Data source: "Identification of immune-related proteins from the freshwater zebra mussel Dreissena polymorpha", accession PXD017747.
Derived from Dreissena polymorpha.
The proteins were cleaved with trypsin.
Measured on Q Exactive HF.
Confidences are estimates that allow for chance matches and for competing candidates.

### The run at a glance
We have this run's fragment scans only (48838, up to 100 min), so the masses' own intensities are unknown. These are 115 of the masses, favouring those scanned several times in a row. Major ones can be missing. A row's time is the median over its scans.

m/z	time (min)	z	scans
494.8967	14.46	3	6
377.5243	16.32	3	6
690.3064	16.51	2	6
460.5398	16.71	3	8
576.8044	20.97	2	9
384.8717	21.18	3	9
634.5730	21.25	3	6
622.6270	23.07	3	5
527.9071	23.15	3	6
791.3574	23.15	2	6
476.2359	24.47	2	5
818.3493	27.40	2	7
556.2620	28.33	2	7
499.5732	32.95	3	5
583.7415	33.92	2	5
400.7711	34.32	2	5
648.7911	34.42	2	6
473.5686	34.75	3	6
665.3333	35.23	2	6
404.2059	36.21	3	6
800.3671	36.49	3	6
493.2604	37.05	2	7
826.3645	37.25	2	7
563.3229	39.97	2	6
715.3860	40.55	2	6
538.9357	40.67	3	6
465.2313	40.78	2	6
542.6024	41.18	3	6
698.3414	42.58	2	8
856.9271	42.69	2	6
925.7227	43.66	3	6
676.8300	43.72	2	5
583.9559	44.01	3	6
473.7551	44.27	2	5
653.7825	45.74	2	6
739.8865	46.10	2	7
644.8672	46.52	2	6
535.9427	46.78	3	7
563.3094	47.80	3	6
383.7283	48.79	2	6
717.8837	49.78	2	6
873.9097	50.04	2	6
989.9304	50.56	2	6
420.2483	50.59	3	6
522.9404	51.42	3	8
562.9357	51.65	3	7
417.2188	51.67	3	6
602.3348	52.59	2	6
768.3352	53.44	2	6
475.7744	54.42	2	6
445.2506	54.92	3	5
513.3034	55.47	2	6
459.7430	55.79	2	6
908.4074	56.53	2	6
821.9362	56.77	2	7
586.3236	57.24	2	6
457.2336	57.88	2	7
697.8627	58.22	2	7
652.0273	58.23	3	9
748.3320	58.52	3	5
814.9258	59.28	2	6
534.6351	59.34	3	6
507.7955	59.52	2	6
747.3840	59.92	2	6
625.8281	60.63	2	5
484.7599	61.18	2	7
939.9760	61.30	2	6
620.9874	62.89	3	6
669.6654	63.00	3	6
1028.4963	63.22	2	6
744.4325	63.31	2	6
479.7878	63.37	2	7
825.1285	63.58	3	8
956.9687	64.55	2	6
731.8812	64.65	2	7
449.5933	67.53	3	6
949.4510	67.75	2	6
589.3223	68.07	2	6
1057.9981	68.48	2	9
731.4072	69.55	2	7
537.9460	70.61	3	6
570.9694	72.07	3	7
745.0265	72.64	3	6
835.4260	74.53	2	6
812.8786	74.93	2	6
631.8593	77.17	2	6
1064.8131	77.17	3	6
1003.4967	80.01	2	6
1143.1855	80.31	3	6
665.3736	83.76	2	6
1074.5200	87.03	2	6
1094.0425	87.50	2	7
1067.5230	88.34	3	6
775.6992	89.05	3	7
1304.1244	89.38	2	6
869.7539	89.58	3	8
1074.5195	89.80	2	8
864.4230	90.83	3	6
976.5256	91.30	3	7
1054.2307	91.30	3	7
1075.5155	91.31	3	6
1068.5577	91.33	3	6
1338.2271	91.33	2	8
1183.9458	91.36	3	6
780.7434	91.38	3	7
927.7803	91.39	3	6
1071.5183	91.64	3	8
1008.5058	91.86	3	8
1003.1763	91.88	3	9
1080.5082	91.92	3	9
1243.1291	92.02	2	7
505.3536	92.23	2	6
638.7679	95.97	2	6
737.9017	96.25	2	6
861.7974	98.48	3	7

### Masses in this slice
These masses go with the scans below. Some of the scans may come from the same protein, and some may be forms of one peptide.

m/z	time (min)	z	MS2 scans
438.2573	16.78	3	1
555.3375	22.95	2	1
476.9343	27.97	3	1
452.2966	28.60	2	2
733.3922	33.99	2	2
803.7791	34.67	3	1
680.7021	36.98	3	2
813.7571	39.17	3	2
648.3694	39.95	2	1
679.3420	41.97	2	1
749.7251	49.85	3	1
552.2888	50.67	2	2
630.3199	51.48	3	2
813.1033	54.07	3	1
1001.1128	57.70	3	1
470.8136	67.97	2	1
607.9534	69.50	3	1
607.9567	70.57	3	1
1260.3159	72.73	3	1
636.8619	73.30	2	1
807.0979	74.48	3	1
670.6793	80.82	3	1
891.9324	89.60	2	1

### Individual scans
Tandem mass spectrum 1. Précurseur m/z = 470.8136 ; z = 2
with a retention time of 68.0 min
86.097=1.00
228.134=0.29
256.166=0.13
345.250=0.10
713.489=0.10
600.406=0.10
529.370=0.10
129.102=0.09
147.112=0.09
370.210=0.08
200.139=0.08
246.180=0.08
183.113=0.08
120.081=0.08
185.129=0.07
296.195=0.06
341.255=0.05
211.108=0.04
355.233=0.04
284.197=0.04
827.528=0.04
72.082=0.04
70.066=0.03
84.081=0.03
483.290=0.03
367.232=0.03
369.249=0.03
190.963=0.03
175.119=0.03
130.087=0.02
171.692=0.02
Marked peaks: 72.08 -> imm V | 84.08 -> imm K-NH3 | 86.10 -> imm L/I | 129.10 -> y(1)-H2O | 130.09 -> y(1)-NH3 | 147.11 -> y(1) | 185.13 -> internal-LA | 200.14 -> a(2) | 211.11 -> b(2)-NH3 | 228.13 -> b(2) | 246.18 -> y(2) | 256.17 -> internal-LAA | 284.20 -> internal-AIV | 345.25 -> y(3) | 355.23 -> internal-AAIV | 369.25 -> internal-LAAI | 370.21 -> internal-NLAA | 483.29 -> b(5) | 529.37 -> y(5) | 600.41 -> y(6) | 713.49 -> y(7) | 827.53 -> y(8)
Proposed peptide: INLAAIVVK - high
Source protein: Uncharacterized protein (DPMN_118122, A0A9D4JN80)

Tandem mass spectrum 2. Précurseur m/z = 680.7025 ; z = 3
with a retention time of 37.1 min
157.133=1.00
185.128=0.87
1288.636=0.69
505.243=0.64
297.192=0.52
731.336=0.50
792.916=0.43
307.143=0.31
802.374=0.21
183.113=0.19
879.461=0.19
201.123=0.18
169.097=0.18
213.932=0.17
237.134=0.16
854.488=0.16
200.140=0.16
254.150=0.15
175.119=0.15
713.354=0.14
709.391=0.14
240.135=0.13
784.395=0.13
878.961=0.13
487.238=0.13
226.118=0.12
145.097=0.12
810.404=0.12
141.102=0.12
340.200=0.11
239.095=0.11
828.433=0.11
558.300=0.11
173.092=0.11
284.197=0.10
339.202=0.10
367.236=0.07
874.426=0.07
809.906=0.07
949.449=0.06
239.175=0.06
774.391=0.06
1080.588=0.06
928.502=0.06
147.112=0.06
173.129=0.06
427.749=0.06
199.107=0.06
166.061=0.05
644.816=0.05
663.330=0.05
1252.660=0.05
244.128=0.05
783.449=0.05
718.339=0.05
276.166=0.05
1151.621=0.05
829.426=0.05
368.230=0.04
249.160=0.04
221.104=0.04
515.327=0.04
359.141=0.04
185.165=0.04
Marked peaks: 141.10 -> internal-AP-CO | 145.10 -> internal-TA-CO | 147.11 -> y(1) | 157.13 -> a(2) | 169.10 -> internal-AP | 173.09 -> internal-TA | 173.13 -> internal-VT-CO | 183.11 -> internal-VT-H2O | 185.13 -> b(2) | 199.11 -> internal-PT | 200.14 -> internal-AK | 201.12 -> internal-VT | 240.14 -> internal-APA | 284.20 -> b(3) | 297.19 -> internal-PAK | 307.14 -> y(2) | 340.20 -> internal-KPN | 359.14 -> internal-PTC[+57.0215] | 367.24 -> b(4)-H2O | 368.23 -> b(8)-NH3 2+ | 487.24 -> y(4)-H2O | 505.24 -> y(4) | 558.30 -> internal-PNKFA | 644.82 -> y(11) 2+ | 731.34 -> y(6) | 784.40 -> y(14)-NH3 2+ | 792.92 -> y(14) 2+ | 802.37 -> y(7) | 828.43 -> y(15) 2+ | 878.96 -> y(16) 2+ | 879.46 -> y(16) 2+ isotope | 928.50 -> y(17) 2+ | 949.45 -> y(8) | 1288.64 -> y(11)
Proposed peptide: ALVTAPAKPNKFAPEPTC[+57.0215]K - high
Source protein: Uncharacterized protein (DPMN_118122, A0A9D4JN80)

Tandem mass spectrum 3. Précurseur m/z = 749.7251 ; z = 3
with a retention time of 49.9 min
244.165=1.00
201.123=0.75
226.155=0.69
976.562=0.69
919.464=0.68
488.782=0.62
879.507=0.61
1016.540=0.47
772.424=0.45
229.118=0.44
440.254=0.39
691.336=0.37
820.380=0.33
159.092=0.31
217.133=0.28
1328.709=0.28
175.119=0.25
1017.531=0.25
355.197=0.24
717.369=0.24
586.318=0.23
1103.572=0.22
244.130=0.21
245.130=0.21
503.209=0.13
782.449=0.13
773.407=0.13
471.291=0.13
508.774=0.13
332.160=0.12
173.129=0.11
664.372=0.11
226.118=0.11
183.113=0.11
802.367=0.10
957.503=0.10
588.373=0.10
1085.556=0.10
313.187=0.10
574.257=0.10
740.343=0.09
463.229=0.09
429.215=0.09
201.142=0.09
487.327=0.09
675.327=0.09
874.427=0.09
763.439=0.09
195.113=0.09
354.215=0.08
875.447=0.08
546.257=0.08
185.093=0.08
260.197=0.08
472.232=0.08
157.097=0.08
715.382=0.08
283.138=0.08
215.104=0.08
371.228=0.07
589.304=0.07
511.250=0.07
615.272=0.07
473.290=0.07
Marked peaks: 157.10 -> internal-SP-CO | 185.09 -> internal-SP | 201.12 -> a(2) | 215.10 -> internal-VD | 217.13 -> internal-PF-CO | 226.12 -> internal-QP | 226.16 -> y(2)-H2O | 229.12 -> b(2) | 244.17 -> y(2) | 245.13 -> internal-PF | 313.19 -> internal-PKS | 332.16 -> internal-SPF | 354.22 -> y(3)-H2O | 355.20 -> y(3)-NH3 | 463.23 -> internal-YGNK | 471.29 -> y(4) | 508.77 -> y(9) 2+ | 546.26 -> internal-PFSVD | 586.32 -> y(5) | 691.34 -> b(6) | 772.42 -> y(7) | 802.37 -> b(7)-H2O | 820.38 -> b(7) | 1016.54 -> y(9) | 1085.56 -> y(10)-H2O | 1103.57 -> y(10)
Proposed peptide: VEYGNKEVPKSPFSVDVQPK - high
Source protein: Uncharacterized protein (DPMN_118122, A0A9D4JN80)

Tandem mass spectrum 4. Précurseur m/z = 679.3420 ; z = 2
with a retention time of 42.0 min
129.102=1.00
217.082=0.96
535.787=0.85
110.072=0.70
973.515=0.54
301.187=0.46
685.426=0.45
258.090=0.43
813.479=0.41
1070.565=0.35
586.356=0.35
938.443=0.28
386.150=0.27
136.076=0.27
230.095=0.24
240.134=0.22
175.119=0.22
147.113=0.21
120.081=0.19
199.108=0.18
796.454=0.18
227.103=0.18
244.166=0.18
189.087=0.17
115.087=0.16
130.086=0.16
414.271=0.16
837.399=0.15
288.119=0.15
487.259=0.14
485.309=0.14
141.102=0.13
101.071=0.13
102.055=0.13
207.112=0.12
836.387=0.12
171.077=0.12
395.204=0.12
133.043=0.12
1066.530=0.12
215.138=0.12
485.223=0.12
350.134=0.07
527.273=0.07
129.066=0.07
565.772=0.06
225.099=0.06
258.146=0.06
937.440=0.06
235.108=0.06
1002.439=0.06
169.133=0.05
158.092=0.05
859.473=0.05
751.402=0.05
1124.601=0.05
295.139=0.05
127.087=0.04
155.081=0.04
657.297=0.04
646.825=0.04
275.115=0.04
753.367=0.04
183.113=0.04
Marked peaks: 101.07 -> imm Q | 127.09 -> internal-GP-CO | 129.10 -> y(1)-H2O | 130.09 -> y(1)-NH3 | 133.04 -> imm C(cam) | 147.11 -> y(1) | 155.08 -> internal-GP | 189.09 -> a(2) | 217.08 -> b(2) | 230.10 -> internal-PC[+57.0215]-CO | 244.17 -> y(2) | 258.09 -> internal-PC[+57.0215] | 288.12 -> b(3) | 301.19 -> y(3) | 386.15 -> internal-PC[+57.0215]Q | 414.27 -> y(4) | 485.31 -> y(5) | 487.26 -> y(9) 2+ | 527.27 -> y(10)-NH3 2+ | 535.79 -> y(10) 2+ | 586.36 -> y(6) | 685.43 -> y(7) | 796.45 -> y(8)-NH3 | 813.48 -> y(8) | 973.52 -> y(9) | 1070.57 -> y(10)
Proposed peptide: TDAPC[+57.0215]QVTAIGPK - high
Source protein: Uncharacterized protein (DPMN_118122, A0A9D4JN80)

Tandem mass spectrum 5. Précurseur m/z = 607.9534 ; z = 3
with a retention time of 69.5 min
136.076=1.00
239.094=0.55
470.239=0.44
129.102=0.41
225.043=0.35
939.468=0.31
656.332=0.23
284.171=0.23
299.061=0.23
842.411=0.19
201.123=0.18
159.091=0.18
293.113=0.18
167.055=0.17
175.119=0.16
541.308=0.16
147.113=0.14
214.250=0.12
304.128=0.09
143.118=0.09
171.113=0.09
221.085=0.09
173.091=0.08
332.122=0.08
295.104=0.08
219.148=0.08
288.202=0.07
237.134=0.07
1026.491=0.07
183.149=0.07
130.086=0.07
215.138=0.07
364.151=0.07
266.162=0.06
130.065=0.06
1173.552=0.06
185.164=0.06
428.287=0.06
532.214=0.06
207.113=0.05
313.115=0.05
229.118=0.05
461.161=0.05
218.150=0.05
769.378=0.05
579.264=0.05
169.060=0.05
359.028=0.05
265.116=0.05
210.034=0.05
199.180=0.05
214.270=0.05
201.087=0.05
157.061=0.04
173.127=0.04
Marked peaks: 129.10 -> y(1)-H2O | 130.09 -> y(1)-NH3 | 136.08 -> imm Y | 143.12 -> internal-AV-CO | 147.11 -> y(1) | 159.09 -> imm W | 169.06 -> b(2)-H2O | 171.11 -> internal-AV | 173.09 -> internal-EA-CO | 201.09 -> internal-EA | 237.13 -> internal-VH | 265.12 -> internal-YE-CO | 266.16 -> y(2)-H2O | 284.17 -> y(2) | 293.11 -> internal-YE | 332.12 -> b(3)-H2O | 364.15 -> internal-YEA | 461.16 -> b(4)-H2O | 470.24 -> y(8) 2+ | 532.21 -> b(5)-H2O | 541.31 -> y(5) | 656.33 -> y(6) | 842.41 -> y(7) | 939.47 -> y(8) | 1026.49 -> y(9) | 1173.55 -> y(10)
Proposed peptide: EGYEAVFSPWDTGVHK - high
Source protein: Uncharacterized protein (DPMN_118122, A0A9D4JN80)

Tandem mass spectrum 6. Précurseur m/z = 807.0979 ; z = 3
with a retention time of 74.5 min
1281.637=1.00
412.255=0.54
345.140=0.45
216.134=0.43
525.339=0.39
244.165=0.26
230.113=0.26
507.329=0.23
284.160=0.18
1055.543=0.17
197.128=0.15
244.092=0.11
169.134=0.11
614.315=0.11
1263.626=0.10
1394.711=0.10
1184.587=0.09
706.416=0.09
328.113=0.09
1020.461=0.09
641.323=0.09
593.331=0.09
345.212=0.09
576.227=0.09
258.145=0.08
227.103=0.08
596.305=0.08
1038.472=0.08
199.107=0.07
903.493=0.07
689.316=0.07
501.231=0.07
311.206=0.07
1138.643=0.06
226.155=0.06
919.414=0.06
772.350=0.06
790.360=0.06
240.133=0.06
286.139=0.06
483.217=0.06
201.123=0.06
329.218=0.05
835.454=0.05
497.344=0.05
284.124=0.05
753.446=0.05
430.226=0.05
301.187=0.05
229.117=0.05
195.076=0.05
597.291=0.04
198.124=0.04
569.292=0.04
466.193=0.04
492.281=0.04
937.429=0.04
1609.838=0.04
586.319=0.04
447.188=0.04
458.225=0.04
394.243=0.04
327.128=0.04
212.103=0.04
Marked peaks: 226.16 -> y(2)-H2O | 240.13 -> b(3)-H2O | 244.17 -> y(2) | 258.15 -> b(3) | 284.12 -> internal-PEG | 284.16 -> internal-PVS | 311.21 -> internal-SKI-H2O | 327.13 -> internal-TQD-H2O | 329.22 -> internal-SKI | 345.14 -> internal-TQD | 345.21 -> y(3) | 412.26 -> internal-PVSK | 447.19 -> internal-PEGY | 458.23 -> internal-TQDI | 483.22 -> b(5)-H2O | 492.28 -> y(4) | 501.23 -> b(5) | 525.34 -> internal-PVSKI | 576.23 -> internal-PEGYE | 586.32 -> a(6) | 593.33 -> y(5) | 596.31 -> b(6)-H2O | 597.29 -> b(6)-NH3 | 614.32 -> b(6) | 641.32 -> y(11) 2+ | 689.32 -> internal-PEGYEL | 706.42 -> y(6) | 835.45 -> y(7) | 903.49 -> y(16) 2+ | 1055.54 -> y(9) | 1138.64 -> b(11) | 1184.59 -> y(10) | 1263.63 -> y(11)-H2O | 1281.64 -> y(11) | 1394.71 -> y(12) | 1609.84 -> y(14)
Proposed peptide: GVTQDIPVSKIPEGYELTFTPK - high
Source protein: Uncharacterized protein (DPMN_118122, A0A9D4JN80)

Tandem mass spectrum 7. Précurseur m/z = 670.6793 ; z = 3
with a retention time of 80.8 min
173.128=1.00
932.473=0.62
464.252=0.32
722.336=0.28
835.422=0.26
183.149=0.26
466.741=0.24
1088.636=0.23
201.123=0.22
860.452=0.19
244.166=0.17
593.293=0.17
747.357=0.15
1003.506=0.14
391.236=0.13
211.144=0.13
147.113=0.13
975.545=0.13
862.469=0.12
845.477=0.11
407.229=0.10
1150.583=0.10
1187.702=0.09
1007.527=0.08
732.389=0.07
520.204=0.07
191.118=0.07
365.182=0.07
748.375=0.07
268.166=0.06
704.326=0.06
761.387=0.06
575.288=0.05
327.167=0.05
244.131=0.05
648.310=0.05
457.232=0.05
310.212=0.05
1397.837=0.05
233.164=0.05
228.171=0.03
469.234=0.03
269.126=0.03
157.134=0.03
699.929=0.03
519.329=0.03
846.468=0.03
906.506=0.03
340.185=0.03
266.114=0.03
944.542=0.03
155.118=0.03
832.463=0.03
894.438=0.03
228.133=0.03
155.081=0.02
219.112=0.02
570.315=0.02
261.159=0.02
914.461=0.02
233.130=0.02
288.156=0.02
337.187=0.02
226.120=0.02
Marked peaks: 147.11 -> y(1) | 155.08 -> internal-GP | 191.12 -> internal-FA-CO | 211.14 -> b(2)-NH3 | 219.11 -> internal-FA | 228.17 -> b(2) | 233.16 -> internal-LF-CO | 244.13 -> internal-KD | 261.16 -> internal-LF | 340.19 -> internal-PLE | 365.18 -> b(7)-H2O 2+ | 407.23 -> y(3) | 464.25 -> y(4) | 466.74 -> y(8) 2+ | 575.29 -> y(5)-H2O | 593.29 -> y(5) | 704.33 -> y(6)-H2O | 722.34 -> y(6) | 835.42 -> y(7) | 860.45 -> b(8) | 914.46 -> y(8)-H2O | 932.47 -> y(8) | 1003.51 -> y(9) | 1007.53 -> b(9) | 1150.58 -> y(10)
Proposed peptide: VKDGFEALFAPLEEGPYK - high
Source protein: Uncharacterized protein (DPMN_118122, A0A9D4JN80)
Further peaks fit a co-eluting peptide: TVSGVNGPLVILDEVKFPK/3 at m/z 671.39, with 201.12 -> b(2) | 244.17 -> y(2) | 288.16 -> b(3) | 391.24 -> y(3) | 519.33 -> y(4) | 862.47 -> y(7) | 975.55 -> y(8) | 1088.64 -> y(9) | 1187.70 -> y(10) | 1397.84 -> y(12)

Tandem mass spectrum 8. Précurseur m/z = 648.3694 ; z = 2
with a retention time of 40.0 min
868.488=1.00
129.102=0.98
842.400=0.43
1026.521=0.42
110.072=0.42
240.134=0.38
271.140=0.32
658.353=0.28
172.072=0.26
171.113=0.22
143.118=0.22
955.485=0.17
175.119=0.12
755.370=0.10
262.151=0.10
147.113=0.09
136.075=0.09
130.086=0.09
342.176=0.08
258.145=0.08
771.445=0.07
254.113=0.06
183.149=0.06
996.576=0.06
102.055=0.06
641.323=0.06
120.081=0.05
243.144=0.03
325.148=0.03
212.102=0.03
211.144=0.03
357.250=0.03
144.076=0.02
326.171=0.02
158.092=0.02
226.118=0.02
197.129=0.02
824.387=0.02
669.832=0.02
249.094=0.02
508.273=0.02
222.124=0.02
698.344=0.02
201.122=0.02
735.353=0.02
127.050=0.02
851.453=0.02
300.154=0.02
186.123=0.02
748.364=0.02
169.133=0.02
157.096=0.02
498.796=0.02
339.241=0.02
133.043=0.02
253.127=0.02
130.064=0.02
Marked peaks: 102.06 -> imm E | 143.12 -> a(2) | 158.09 -> y(1)-NH3 | 171.11 -> b(2) | 175.12 -> y(1) | 262.15 -> y(2) | 300.15 -> b(3) | 339.24 -> internal-KPI | 498.80 -> y(9) 2+ | 508.27 -> b(5)-NH3 | 641.32 -> y(6)-NH3 | 658.35 -> y(6) | 868.49 -> y(8) | 996.58 -> y(9)
Proposed peptide: GLEKPIPLGESR - high
Source protein: Uncharacterized protein (DPMN_118122, A0A9D4JN80)
Further peaks fit a co-eluting peptide: NGVAISGSSSYVR/2 at m/z 648.83, with 172.07 -> b(2) | 271.14 -> b(3) | 342.18 -> b(4) | 698.34 -> y(6) | 755.37 -> y(7) | 842.40 -> y(8) | 955.49 -> y(9) | 1026.52 -> y(10)

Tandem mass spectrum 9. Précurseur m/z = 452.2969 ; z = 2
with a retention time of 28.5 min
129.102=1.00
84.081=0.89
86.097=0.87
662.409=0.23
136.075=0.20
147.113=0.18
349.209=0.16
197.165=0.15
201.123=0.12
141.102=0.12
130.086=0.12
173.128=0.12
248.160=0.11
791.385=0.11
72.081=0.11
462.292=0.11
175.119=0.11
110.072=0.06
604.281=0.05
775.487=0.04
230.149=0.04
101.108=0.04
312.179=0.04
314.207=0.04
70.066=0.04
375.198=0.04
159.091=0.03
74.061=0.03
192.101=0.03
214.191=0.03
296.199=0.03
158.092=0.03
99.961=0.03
Marked peaks: 74.06 -> imm T | 84.08 -> imm K-NH3 | 86.10 -> imm L/I | 101.11 -> a(1) | 129.10 -> y(1)-H2O | 130.09 -> y(1)-NH3 | 147.11 -> y(1) | 214.19 -> a(2) | 230.15 -> y(2)-H2O | 248.16 -> y(2) | 296.20 -> internal-ISI-H2O | 314.21 -> internal-ISI | 349.21 -> y(3) | 462.29 -> y(4) | 662.41 -> y(6) | 775.49 -> y(7)
Proposed peptide: KISIITTK - high
Source protein: Uncharacterized protein (DPMN_118122, A0A9D4JN80)

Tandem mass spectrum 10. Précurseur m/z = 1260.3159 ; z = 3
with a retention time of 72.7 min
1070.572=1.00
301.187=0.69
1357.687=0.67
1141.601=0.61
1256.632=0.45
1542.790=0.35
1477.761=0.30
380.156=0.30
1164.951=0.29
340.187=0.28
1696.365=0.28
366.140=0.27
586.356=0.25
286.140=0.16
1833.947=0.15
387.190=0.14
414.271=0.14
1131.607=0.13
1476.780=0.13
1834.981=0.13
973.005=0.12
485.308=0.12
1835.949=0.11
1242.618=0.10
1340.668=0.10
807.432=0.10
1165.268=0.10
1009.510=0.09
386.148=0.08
Marked peaks: 286.14 -> b(3) | 301.19 -> y(3) | 340.19 -> internal-PIE | 386.15 -> internal-PC[+57.0215]Q | 387.19 -> b(4) | 414.27 -> y(4) | 485.31 -> y(5) | 586.36 -> y(6) | 807.43 -> y(16) 2+ | 1009.51 -> b(19)-H2O 2+ | 1070.57 -> y(10) | 1141.60 -> y(11) | 1256.63 -> y(12) | 1340.67 -> y(13)-NH3 | 1357.69 -> y(13) | 1542.79 -> y(15) | 1833.95 -> b(17)
Proposed peptide: GLDTPIEVGEVRPIEIDTTQAGKTDAPC[+57.0215]QVTAIGPK with an M+2 precursor - low / GLDTPIEVGEVRPIEIDTTQ[+0.9840]AGKTDAPC[+57.0215]QVTAIGPK with an M+1 precursor - very low
Source protein: Uncharacterized protein (DPMN_118122, A0A9D4JN80)

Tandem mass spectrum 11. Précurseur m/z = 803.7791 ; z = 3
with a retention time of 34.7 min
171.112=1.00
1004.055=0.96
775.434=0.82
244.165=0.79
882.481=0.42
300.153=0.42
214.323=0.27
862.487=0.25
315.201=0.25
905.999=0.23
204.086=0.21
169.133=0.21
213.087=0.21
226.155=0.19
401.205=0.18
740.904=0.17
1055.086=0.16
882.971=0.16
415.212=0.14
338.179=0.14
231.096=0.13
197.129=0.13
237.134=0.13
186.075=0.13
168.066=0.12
Marked peaks: 169.13 -> internal-PV-CO | 171.11 -> b(2) | 197.13 -> internal-PV | 213.09 -> internal-ET-H2O | 226.16 -> y(2)-H2O | 231.10 -> internal-ET | 244.17 -> y(2) | 300.15 -> b(3) | 315.20 -> y(3) | 401.21 -> b(4) | 862.49 -> y(16) 2+ | 906.00 -> y(17) 2+ | 1004.06 -> y(19) 2+
Proposed peptide: GLETPVSPGEKRPVTVDTTKAPK with an M+2 precursor - fairly high
Source protein: Uncharacterized protein (DPMN_118122, A0A9D4JN80)

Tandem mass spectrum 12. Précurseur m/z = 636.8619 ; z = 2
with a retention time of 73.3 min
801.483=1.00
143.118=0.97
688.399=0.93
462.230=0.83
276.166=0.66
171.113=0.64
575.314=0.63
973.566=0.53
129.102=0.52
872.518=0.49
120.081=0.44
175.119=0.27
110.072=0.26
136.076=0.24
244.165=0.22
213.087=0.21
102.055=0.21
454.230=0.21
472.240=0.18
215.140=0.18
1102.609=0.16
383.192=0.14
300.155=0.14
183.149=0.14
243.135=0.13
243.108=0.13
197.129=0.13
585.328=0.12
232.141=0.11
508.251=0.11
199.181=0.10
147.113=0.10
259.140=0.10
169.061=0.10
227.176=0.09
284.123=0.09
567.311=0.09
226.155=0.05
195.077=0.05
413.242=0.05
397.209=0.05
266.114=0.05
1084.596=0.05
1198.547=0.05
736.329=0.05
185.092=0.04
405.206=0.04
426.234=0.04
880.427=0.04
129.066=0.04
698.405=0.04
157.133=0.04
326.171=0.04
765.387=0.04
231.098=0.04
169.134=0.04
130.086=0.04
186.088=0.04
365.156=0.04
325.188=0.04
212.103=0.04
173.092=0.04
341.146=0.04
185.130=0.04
Marked peaks: 102.06 -> imm E | 143.12 -> a(2) | 157.13 -> internal-AI-CO | 171.11 -> b(2) | 173.09 -> internal-TA | 175.12 -> y(1) | 185.13 -> internal-AI | 199.18 -> internal-IL-CO | 213.09 -> internal-ET-H2O | 215.14 -> internal-LE-CO | 227.18 -> internal-IL | 231.10 -> internal-ET | 243.14 -> internal-LE | 259.14 -> y(2)-NH3 | 276.17 -> y(2) | 300.16 -> b(3) | 383.19 -> b(4)-H2O | 405.21 -> y(3) | 413.24 -> internal-LLGE | 454.23 -> b(5)-H2O | 462.23 -> y(4) | 472.24 -> b(5) | 567.31 -> b(6)-H2O | 575.31 -> y(5) | 585.33 -> b(6) | 688.40 -> y(6) | 698.41 -> b(7) | 801.48 -> y(7) | 872.52 -> y(8) | 973.57 -> y(9) | 1084.60 -> y(10)-H2O | 1102.61 -> y(10)
Proposed peptide: GLETAILLGETR - high
Source protein: Uncharacterized protein (DPMN_118122, A0A9D4JN80)

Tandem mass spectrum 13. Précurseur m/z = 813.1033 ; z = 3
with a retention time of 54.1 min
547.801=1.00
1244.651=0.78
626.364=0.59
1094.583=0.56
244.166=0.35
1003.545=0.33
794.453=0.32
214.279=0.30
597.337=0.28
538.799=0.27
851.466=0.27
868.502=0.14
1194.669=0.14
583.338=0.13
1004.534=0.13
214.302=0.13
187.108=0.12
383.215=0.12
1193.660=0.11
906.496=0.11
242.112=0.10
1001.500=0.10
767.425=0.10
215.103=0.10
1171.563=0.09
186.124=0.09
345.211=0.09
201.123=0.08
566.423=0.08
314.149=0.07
Marked peaks: 186.12 -> internal-GK | 187.11 -> internal-SV | 201.12 -> internal-VT | 215.10 -> internal-DV | 242.11 -> internal-PGS | 244.17 -> y(2) | 345.21 -> y(3) | 538.80 -> b(10)-H2O 2+ | 547.80 -> b(10) 2+ | 597.34 -> b(11) 2+ | 626.36 -> b(5) | 794.45 -> b(7) | 851.47 -> b(8) | 906.50 -> y(8) | 1003.55 -> y(9) | 1094.58 -> b(10) | 1193.66 -> b(11) | 1194.67 -> b(11) isotope | 1244.65 -> y(12)
Proposed peptide: IRVEQPAGKDVPGSPFSVEVTPK - fairly high
Source protein: Uncharacterized protein (DPMN_118122, A0A9D4JN80)

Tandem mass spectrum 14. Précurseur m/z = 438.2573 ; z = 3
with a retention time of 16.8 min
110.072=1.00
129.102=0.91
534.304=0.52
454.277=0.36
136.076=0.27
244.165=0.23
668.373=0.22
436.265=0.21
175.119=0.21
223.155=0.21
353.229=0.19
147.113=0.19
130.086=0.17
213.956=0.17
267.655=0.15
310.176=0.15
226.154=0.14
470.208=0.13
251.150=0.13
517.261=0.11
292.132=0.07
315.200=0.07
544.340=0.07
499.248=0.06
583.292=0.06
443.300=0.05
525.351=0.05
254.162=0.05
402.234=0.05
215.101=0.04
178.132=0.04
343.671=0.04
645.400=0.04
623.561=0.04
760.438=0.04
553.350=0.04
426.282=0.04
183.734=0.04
Marked peaks: 129.10 -> y(1)-H2O | 130.09 -> y(1)-NH3 | 147.11 -> y(1) | 226.15 -> y(2)-H2O | 244.17 -> y(2) | 254.16 -> b(2) | 315.20 -> y(3) | 353.23 -> b(3) | 402.23 -> internal-TTKA | 426.28 -> a(4) | 436.27 -> b(4)-H2O | 443.30 -> y(4) | 454.28 -> b(4) | 525.35 -> a(5) | 544.34 -> y(5) | 553.35 -> b(5) | 645.40 -> y(6) | 668.37 -> b(6)
Proposed peptide: RPVTVDTTKAPK - high
Source protein: Uncharacterized protein (DPMN_118122, A0A9D4JN80)

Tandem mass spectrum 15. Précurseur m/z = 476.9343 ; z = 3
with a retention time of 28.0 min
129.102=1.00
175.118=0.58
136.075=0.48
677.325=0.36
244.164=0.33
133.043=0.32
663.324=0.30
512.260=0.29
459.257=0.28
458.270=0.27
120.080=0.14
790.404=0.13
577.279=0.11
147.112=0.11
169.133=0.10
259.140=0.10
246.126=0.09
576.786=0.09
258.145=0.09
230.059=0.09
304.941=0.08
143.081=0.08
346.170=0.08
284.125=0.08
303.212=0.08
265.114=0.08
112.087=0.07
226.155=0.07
Marked peaks: 129.10 -> y(1)-H2O | 147.11 -> y(1) | 226.16 -> y(2)-H2O | 244.16 -> y(2) | 284.13 -> internal-DAP | 459.26 -> y(4) | 677.33 -> y(6) | 790.40 -> y(7)
Proposed peptide: KDAPVKLSMTNPK - fairly high
Source protein: Uncharacterized protein (DPMN_118122, A0A9D4JN80)

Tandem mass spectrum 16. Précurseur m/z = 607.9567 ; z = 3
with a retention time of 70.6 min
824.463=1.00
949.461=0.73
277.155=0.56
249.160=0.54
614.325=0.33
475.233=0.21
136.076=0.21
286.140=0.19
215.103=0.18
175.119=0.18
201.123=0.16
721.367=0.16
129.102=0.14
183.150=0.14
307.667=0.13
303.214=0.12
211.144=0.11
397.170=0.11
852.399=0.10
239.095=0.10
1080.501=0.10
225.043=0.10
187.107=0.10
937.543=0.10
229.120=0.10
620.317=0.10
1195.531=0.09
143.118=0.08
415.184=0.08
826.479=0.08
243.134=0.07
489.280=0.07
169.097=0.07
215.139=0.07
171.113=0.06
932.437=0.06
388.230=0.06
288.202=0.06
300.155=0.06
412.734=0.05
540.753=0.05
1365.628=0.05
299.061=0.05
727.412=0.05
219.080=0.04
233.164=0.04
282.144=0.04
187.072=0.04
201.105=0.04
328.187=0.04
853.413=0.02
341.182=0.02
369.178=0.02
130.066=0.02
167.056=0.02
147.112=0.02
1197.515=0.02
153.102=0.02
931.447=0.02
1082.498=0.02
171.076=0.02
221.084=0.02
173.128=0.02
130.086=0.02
Marked peaks: 175.12 -> y(1) | 187.11 -> a(2) | 215.10 -> b(2) | 282.14 -> internal-IEG-H2O | 286.14 -> internal-GLD | 300.16 -> internal-IEG | 303.21 -> y(2) | 328.19 -> b(3) | 415.18 -> internal-DIEG | 475.23 -> y(8) 2+ | 489.28 -> y(4) | 540.75 -> y(9) 2+ | 620.32 -> y(5) | 721.37 -> y(6) | 852.40 -> y(7) | 931.45 -> y(8)-H2O | 932.44 -> y(8)-NH3 | 949.46 -> y(8) | 1080.50 -> y(9) | 1195.53 -> y(10) | 1365.63 -> y(12)
Proposed peptide: VDIEGLDMPMTMGEKR - high
Source protein: Uncharacterized protein (DPMN_118122, A0A9D4JN80)

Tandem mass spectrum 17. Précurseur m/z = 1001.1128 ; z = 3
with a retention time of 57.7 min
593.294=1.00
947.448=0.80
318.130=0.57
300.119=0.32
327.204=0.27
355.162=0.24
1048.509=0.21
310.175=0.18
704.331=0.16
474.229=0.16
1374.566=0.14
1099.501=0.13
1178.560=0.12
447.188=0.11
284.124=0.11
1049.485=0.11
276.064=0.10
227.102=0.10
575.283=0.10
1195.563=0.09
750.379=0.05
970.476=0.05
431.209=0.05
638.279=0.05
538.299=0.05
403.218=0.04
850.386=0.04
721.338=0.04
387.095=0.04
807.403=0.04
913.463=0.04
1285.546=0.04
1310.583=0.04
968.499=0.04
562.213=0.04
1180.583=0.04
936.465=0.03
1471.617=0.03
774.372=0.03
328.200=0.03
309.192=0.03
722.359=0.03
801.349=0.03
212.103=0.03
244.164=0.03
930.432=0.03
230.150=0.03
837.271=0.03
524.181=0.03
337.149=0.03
Marked peaks: 212.10 -> internal-PN | 227.10 -> internal-PE | 230.15 -> internal-TK | 276.06 -> internal-C[+57.0215]D | 284.12 -> internal-PGE | 300.12 -> b(3)-H2O | 309.19 -> internal-PTK-H2O | 310.18 -> y(2) | 318.13 -> b(3) | 327.20 -> internal-PTK | 337.15 -> internal-PEQ-H2O | 355.16 -> internal-PEQ | 403.22 -> a(4) | 431.21 -> b(4) | 447.19 -> internal-PGEY | 474.23 -> y(8) 2+ | 524.18 -> internal-C[+57.0215]DFT | 538.30 -> internal-PTKPN | 562.21 -> internal-PDGYE | 575.28 -> y(5)-H2O | 593.29 -> y(5) | 638.28 -> internal-PEQPGE | 704.33 -> y(6)-NH3 | 721.34 -> y(6) | 850.39 -> y(7) | 930.43 -> y(8)-NH3 | 947.45 -> y(8) | 968.50 -> b(9) | 1048.51 -> y(9) | 1178.56 -> y(10)-NH3 | 1180.58 -> b(11) | 1195.56 -> y(10) | 1310.58 -> y(11)
Proposed peptide: TTDLPTKPNPDGYEC[+57.0215]DFTPEQPGEYK with an M+2 precursor - fairly high
Source protein: Uncharacterized protein (DPMN_118122, A0A9D4JN80)

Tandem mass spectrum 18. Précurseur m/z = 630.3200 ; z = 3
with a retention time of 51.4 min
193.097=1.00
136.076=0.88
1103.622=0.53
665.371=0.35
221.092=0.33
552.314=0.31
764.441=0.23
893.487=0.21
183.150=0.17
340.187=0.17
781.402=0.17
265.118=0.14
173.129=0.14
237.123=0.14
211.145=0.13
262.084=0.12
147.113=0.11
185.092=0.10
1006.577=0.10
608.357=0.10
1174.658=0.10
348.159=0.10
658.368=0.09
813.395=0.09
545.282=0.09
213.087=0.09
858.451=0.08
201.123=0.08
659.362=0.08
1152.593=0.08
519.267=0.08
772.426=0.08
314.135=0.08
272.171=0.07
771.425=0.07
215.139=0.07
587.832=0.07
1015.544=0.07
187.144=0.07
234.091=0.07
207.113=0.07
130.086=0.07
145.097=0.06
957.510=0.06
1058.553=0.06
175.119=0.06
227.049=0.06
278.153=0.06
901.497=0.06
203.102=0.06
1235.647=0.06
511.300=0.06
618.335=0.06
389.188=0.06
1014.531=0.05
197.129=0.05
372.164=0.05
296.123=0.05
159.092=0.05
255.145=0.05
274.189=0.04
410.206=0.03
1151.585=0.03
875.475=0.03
Marked peaks: 130.09 -> y(1)-NH3 | 136.08 -> imm Y | 147.11 -> y(1) | 183.15 -> internal-PL-CO | 185.09 -> internal-TT-H2O | 193.10 -> a(2) | 203.10 -> internal-TT | 211.15 -> internal-PL | 221.09 -> b(2) | 237.12 -> internal-TY-CO | 265.12 -> internal-TY | 340.19 -> internal-PLE | 511.30 -> y(4) | 552.31 -> y(10) 2+ | 587.83 -> y(11) 2+ | 608.36 -> y(5) | 665.37 -> y(6) | 764.44 -> y(7) | 875.48 -> y(8)-H2O | 893.49 -> y(8) | 1006.58 -> y(9) | 1103.62 -> y(10) | 1174.66 -> y(11)
Proposed peptide: GYETTYAPLEVGPHQVK - high
Source protein: Uncharacterized protein (DPMN_118122, A0A9D4JN80)

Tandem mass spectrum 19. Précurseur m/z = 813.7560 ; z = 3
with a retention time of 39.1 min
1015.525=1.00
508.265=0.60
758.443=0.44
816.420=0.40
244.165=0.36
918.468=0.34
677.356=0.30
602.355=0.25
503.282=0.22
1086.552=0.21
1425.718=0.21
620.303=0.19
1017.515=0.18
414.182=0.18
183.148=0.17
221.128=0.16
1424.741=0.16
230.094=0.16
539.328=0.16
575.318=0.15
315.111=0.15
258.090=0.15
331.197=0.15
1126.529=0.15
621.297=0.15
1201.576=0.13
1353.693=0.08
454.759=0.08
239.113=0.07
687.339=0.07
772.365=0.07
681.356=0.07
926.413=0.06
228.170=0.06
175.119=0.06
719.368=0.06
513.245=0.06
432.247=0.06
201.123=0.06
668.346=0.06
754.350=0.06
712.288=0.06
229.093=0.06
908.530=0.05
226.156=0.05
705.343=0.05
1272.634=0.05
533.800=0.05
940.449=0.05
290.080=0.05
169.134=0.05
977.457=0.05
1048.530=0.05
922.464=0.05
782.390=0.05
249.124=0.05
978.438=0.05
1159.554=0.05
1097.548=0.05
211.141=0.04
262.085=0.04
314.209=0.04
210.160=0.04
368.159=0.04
Marked peaks: 201.12 -> internal-VT | 210.16 -> b(2)-H2O | 211.14 -> b(2)-NH3 | 226.16 -> y(2)-H2O | 228.17 -> b(2) | 230.09 -> internal-PC[+57.0215]-CO | 239.11 -> internal-TH | 244.17 -> y(2) | 258.09 -> internal-PC[+57.0215] | 314.21 -> internal-TVL | 315.11 -> internal-PC[+57.0215]G | 331.20 -> y(3) | 414.18 -> internal-PC[+57.0215]GV | 432.25 -> y(4) | 454.76 -> b(8) 2+ | 503.28 -> y(5) | 508.27 -> y(10) 2+ | 513.25 -> internal-PC[+57.0215]GVV | 533.80 -> b(10) 2+ | 575.32 -> b(11)-H2O 2+ | 602.36 -> y(6) | 668.35 -> b(13)-H2O 2+ | 677.36 -> b(13) 2+ | 687.34 -> y(14) 2+ | 758.44 -> y(8) | 908.53 -> b(8) | 918.47 -> y(9) | 1015.53 -> y(10) | 1086.55 -> y(11) | 1097.55 -> y(22)-H2O 2+ | 1201.58 -> y(12) | 1272.63 -> y(13) | 1353.69 -> b(13) | 1424.74 -> b(14)
Proposed peptide: KVTVLTHETGTADAPC[+57.0215]GVVATSPK - high
Source protein: Uncharacterized protein (DPMN_118122, A0A9D4JN80)

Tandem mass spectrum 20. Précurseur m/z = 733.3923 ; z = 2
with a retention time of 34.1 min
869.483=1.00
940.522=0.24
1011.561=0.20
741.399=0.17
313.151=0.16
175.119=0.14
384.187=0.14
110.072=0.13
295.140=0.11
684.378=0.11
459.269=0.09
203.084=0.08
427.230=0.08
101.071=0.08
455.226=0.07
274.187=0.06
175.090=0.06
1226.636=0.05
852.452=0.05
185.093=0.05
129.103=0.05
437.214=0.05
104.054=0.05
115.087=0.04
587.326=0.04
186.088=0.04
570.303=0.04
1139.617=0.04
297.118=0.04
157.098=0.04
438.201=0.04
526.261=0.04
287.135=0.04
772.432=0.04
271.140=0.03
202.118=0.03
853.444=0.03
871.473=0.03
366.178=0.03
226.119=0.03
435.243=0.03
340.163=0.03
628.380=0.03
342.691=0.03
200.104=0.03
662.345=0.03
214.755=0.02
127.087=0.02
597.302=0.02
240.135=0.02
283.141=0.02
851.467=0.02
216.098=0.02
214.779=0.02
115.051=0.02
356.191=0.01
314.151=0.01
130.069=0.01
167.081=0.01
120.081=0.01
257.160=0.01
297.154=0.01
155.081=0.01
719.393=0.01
Marked peaks: 101.07 -> imm Q | 115.09 -> a(2) | 127.09 -> internal-PG-CO | 155.08 -> internal-PG | 157.10 -> internal-PS-CO | 167.08 -> internal-PS-H2O | 175.12 -> y(1) | 185.09 -> internal-PS | 200.10 -> internal-QA | 216.10 -> internal-SQ | 226.12 -> internal-APG | 240.14 -> b(3) | 257.16 -> y(2)-NH3 | 271.14 -> internal-QAA | 274.19 -> y(2) | 287.14 -> internal-SQA | 295.14 -> internal-PSQ-H2O | 297.15 -> internal-AAPG | 313.15 -> internal-PSQ | 384.19 -> internal-APSQ | 427.23 -> a(5) | 435.24 -> y(9) 2+ | 437.21 -> b(5)-H2O | 438.20 -> b(5)-NH3 | 455.23 -> b(5) | 526.26 -> b(6) | 570.30 -> y(12) 2+ | 597.30 -> b(7) | 628.38 -> y(6) | 662.35 -> y(14) 2+ | 772.43 -> y(8) | 851.47 -> y(9)-H2O | 852.45 -> y(9)-NH3 | 869.48 -> y(9) | 940.52 -> y(10) | 1011.56 -> y(11) | 1139.62 -> y(12) | 1226.64 -> y(13)
Proposed peptide: AAPSQAAPGSGPVTVR - high
Source protein: Uncharacterized protein (DPMN_118122, A0A9D4JN80)
Further peaks fit a co-eluting peptide: MAM[+15.9949]SADMAGGSGGGQQGPQGQVR/3 at m/z 731.99, with 203.08 -> b(2) | 459.27 -> y(4) | 587.33 -> y(5) | 684.38 -> y(6) | 741.40 -> y(7)

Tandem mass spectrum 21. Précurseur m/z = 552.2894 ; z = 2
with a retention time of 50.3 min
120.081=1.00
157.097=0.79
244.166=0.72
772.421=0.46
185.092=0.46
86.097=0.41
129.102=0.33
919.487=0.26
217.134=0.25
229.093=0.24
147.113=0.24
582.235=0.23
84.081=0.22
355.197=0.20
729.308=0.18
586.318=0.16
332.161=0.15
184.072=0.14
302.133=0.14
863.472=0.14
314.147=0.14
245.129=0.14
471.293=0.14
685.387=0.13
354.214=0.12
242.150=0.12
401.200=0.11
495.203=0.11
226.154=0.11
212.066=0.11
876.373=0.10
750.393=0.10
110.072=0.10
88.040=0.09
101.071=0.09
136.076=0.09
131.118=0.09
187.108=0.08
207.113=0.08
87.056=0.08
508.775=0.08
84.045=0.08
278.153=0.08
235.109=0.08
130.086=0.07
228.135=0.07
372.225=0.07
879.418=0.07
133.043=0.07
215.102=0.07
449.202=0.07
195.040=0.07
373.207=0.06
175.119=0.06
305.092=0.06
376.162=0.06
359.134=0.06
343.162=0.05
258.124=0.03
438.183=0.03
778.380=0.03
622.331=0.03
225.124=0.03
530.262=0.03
Against scan 3, this peptide measures about 1143.59 Da lighter. Recurring here: that scan's y(2), y(4), y(5), y(7) and y(9) 2+.
Marked peaks: 84.05 -> imm Q-NH3 | 84.08 -> imm K-NH3 | 88.04 -> imm D | 101.07 -> imm Q | 120.08 -> imm F | 129.10 -> y(1)-H2O | 130.09 -> y(1)-NH3 | 147.11 -> y(1) | 157.10 -> a(2) | 185.09 -> b(2) | 187.11 -> internal-SV | 207.11 -> internal-FS-CO | 215.10 -> internal-VD | 217.13 -> internal-PF-CO | 226.15 -> y(2)-H2O | 228.14 -> internal-VQ | 235.11 -> internal-FS | 244.17 -> y(2) | 245.13 -> internal-PF | 302.13 -> internal-SVD | 314.15 -> b(3)-H2O | 332.16 -> b(3) | 343.16 -> internal-DVQ | 354.21 -> y(3)-H2O | 355.20 -> y(3)-NH3 | 372.23 -> y(3) | 401.20 -> internal-SVDV | 449.20 -> internal-FSVD | 471.29 -> y(4) | 508.78 -> y(9) 2+ | 586.32 -> y(5) | 685.39 -> y(6) | 772.42 -> y(7) | 919.49 -> y(8)
Proposed peptide: SPFSVDVQPK - high
Source protein: Uncharacterized protein (DPMN_118122, A0A9D4JN80)
Further peaks fit a co-eluting peptide: NNFFSGC[+57.0215]MK/2 at m/z 552.73, with 229.09 -> b(2) | 278.15 -> y(2) | 376.16 -> b(3) | 438.18 -> y(3) | 495.20 -> y(4) | 582.24 -> y(5) | 729.31 -> y(6) | 876.37 -> y(7)

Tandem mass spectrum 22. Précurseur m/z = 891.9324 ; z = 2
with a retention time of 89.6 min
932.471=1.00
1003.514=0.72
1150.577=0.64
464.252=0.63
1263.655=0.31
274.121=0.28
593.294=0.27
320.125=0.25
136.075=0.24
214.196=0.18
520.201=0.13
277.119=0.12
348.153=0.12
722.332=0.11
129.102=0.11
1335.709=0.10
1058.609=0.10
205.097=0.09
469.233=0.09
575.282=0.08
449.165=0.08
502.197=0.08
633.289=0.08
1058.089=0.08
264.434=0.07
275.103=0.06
Compared with scan 7, this peptide measures about 227.17 Da lighter. Shared peaks include scan 7's y(4), y(5), y(6), y(8), y(9) and y(10). Shifted by that mass: scan 7's b(8) to 633.29 (b(6) here).
Marked peaks: 129.10 -> y(1)-H2O | 136.08 -> imm Y | 205.10 -> internal-GF | 277.12 -> internal-FE | 320.13 -> b(3) | 348.15 -> internal-FEA | 449.17 -> b(4) | 464.25 -> y(4) | 469.23 -> internal-PLEE | 502.20 -> b(5)-H2O | 520.20 -> b(5) | 575.28 -> y(5)-H2O | 593.29 -> y(5) | 633.29 -> b(6) | 722.33 -> y(6) | 932.47 -> y(8) | 1003.51 -> y(9) | 1150.58 -> y(10) | 1263.66 -> y(11)
Proposed peptide: DGFEALFAPLEEGPYK - high
Source protein: Uncharacterized protein (DPMN_118122, A0A9D4JN80)

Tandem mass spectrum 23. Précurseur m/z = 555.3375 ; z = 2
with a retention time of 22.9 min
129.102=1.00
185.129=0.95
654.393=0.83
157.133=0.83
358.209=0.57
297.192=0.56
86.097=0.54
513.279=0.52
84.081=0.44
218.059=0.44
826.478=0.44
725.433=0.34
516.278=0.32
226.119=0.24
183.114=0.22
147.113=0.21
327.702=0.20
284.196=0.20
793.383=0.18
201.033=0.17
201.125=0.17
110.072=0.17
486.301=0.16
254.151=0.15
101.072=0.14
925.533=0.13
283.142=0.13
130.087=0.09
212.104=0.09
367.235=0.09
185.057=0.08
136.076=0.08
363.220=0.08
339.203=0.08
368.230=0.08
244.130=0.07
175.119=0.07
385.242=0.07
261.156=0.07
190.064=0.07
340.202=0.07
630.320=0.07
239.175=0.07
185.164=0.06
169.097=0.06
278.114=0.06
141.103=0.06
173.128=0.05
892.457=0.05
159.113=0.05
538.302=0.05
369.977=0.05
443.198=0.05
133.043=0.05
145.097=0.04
Compared with scan 2, this peptide measures about 930.43 Da lighter. The peaks in common include that scan's b(2), b(3) and y(1). Moved by the same mass, divided by the ion's charge: scan 2's y(11) to 358.21 (y(3) here), y(14) 2+ to 327.70 (y(6) 2+ here), y(15) 2+ to 363.22 (y(7) 2+ here).
Marked peaks: 84.08 -> imm K-NH3 | 86.10 -> imm L/I | 129.10 -> y(1)-H2O | 130.09 -> y(1)-NH3 | 141.10 -> internal-AP-CO | 147.11 -> y(1) | 157.13 -> a(2) | 169.10 -> internal-AP | 173.13 -> internal-VT-CO | 183.11 -> internal-VT-H2O | 185.13 -> b(2) | 201.13 -> internal-VT | 212.10 -> internal-PN | 244.13 -> y(2)-NH3 | 261.16 -> y(2) | 284.20 -> b(3) | 297.19 -> internal-PAK | 327.70 -> y(6) 2+ | 358.21 -> y(3) | 363.22 -> y(7) 2+ | 367.24 -> b(4)-H2O | 368.23 -> b(8)-NH3 2+ | 385.24 -> b(4) | 486.30 -> y(4) | 654.39 -> y(6) | 725.43 -> y(7) | 826.48 -> y(8) | 925.53 -> y(9)
Proposed peptide: ALVTAPAKPNK - high
Source protein: Uncharacterized protein (DPMN_118122, A0A9D4JN80)

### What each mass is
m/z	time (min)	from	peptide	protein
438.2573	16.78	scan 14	RPVTVDTTKAPK	Uncharacterized protein (A0A9D4JN80)
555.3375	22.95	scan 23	ALVTAPAKPNK	Uncharacterized protein (A0A9D4JN80)
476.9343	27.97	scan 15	KDAPVKLSMTNPK	Uncharacterized protein (A0A9D4JN80)
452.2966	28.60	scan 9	KISIITTK	Uncharacterized protein (A0A9D4JN80)
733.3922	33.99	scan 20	AAPSQAAPGSGPVTVR	Uncharacterized protein (A0A9D4JN80)
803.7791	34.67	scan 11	GLETPVSPGEKRPVTVDTTKAPK with an M+2 precursor	Uncharacterized protein (A0A9D4JN80)
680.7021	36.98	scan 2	ALVTAPAKPNKFAPEPTC[+57.0215]K	Uncharacterized protein (A0A9D4JN80)
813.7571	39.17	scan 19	KVTVLTHETGTADAPC[+57.0215]GVVATSPK	Uncharacterized protein (A0A9D4JN80)
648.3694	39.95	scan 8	GLEKPIPLGESR	Uncharacterized protein (A0A9D4JN80)
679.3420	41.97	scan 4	TDAPC[+57.0215]QVTAIGPK	Uncharacterized protein (A0A9D4JN80)
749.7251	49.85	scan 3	VEYGNKEVPKSPFSVDVQPK	Uncharacterized protein (A0A9D4JN80)
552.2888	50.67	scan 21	SPFSVDVQPK	Uncharacterized protein (A0A9D4JN80)
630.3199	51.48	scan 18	GYETTYAPLEVGPHQVK	Uncharacterized protein (A0A9D4JN80)
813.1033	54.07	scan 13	IRVEQPAGKDVPGSPFSVEVTPK	Uncharacterized protein (A0A9D4JN80)
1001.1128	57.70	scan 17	TTDLPTKPNPDGYEC[+57.0215]DFTPEQPGEYK with an M+2 precursor	Uncharacterized protein (A0A9D4JN80)
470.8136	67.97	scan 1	INLAAIVVK	Uncharacterized protein (A0A9D4JN80)
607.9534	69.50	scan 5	EGYEAVFSPWDTGVHK	Uncharacterized protein (A0A9D4JN80)
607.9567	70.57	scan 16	VDIEGLDMPMTMGEKR	Uncharacterized protein (A0A9D4JN80)
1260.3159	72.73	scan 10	GLDTPIEVGEVRPIEIDTTQAGKTDAPC[+57.0215]QVTAIGPK with an M+2 precursor (uncertain)	Uncharacterized protein (A0A9D4JN80)
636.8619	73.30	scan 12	GLETAILLGETR	Uncharacterized protein (A0A9D4JN80)
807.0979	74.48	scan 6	GVTQDIPVSKIPEGYELTFTPK	Uncharacterized protein (A0A9D4JN80)
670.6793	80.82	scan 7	VKDGFEALFAPLEEGPYK	Uncharacterized protein (A0A9D4JN80)
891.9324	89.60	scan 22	DGFEALFAPLEEGPYK	Uncharacterized protein (A0A9D4JN80)

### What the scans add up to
- Scans 1, 2, 3, 4, 5, 6, 7, 8, 9, 10, 11, 12, 13, 14, 15, 16, 17, 18, 19, 20, 21, 22 and 23: 23 peptides of Uncharacterized protein (DPMN_118122, A0A9D4JN80). These scans cover residues 647-658, 894-909, 931-939, 978-1003, 1048-1099, 1158-1215, 1264-1271, 1341-1356, 1360-1378, 1444-1479, 1493-1529 and 1585-1625 of its 3838 residues.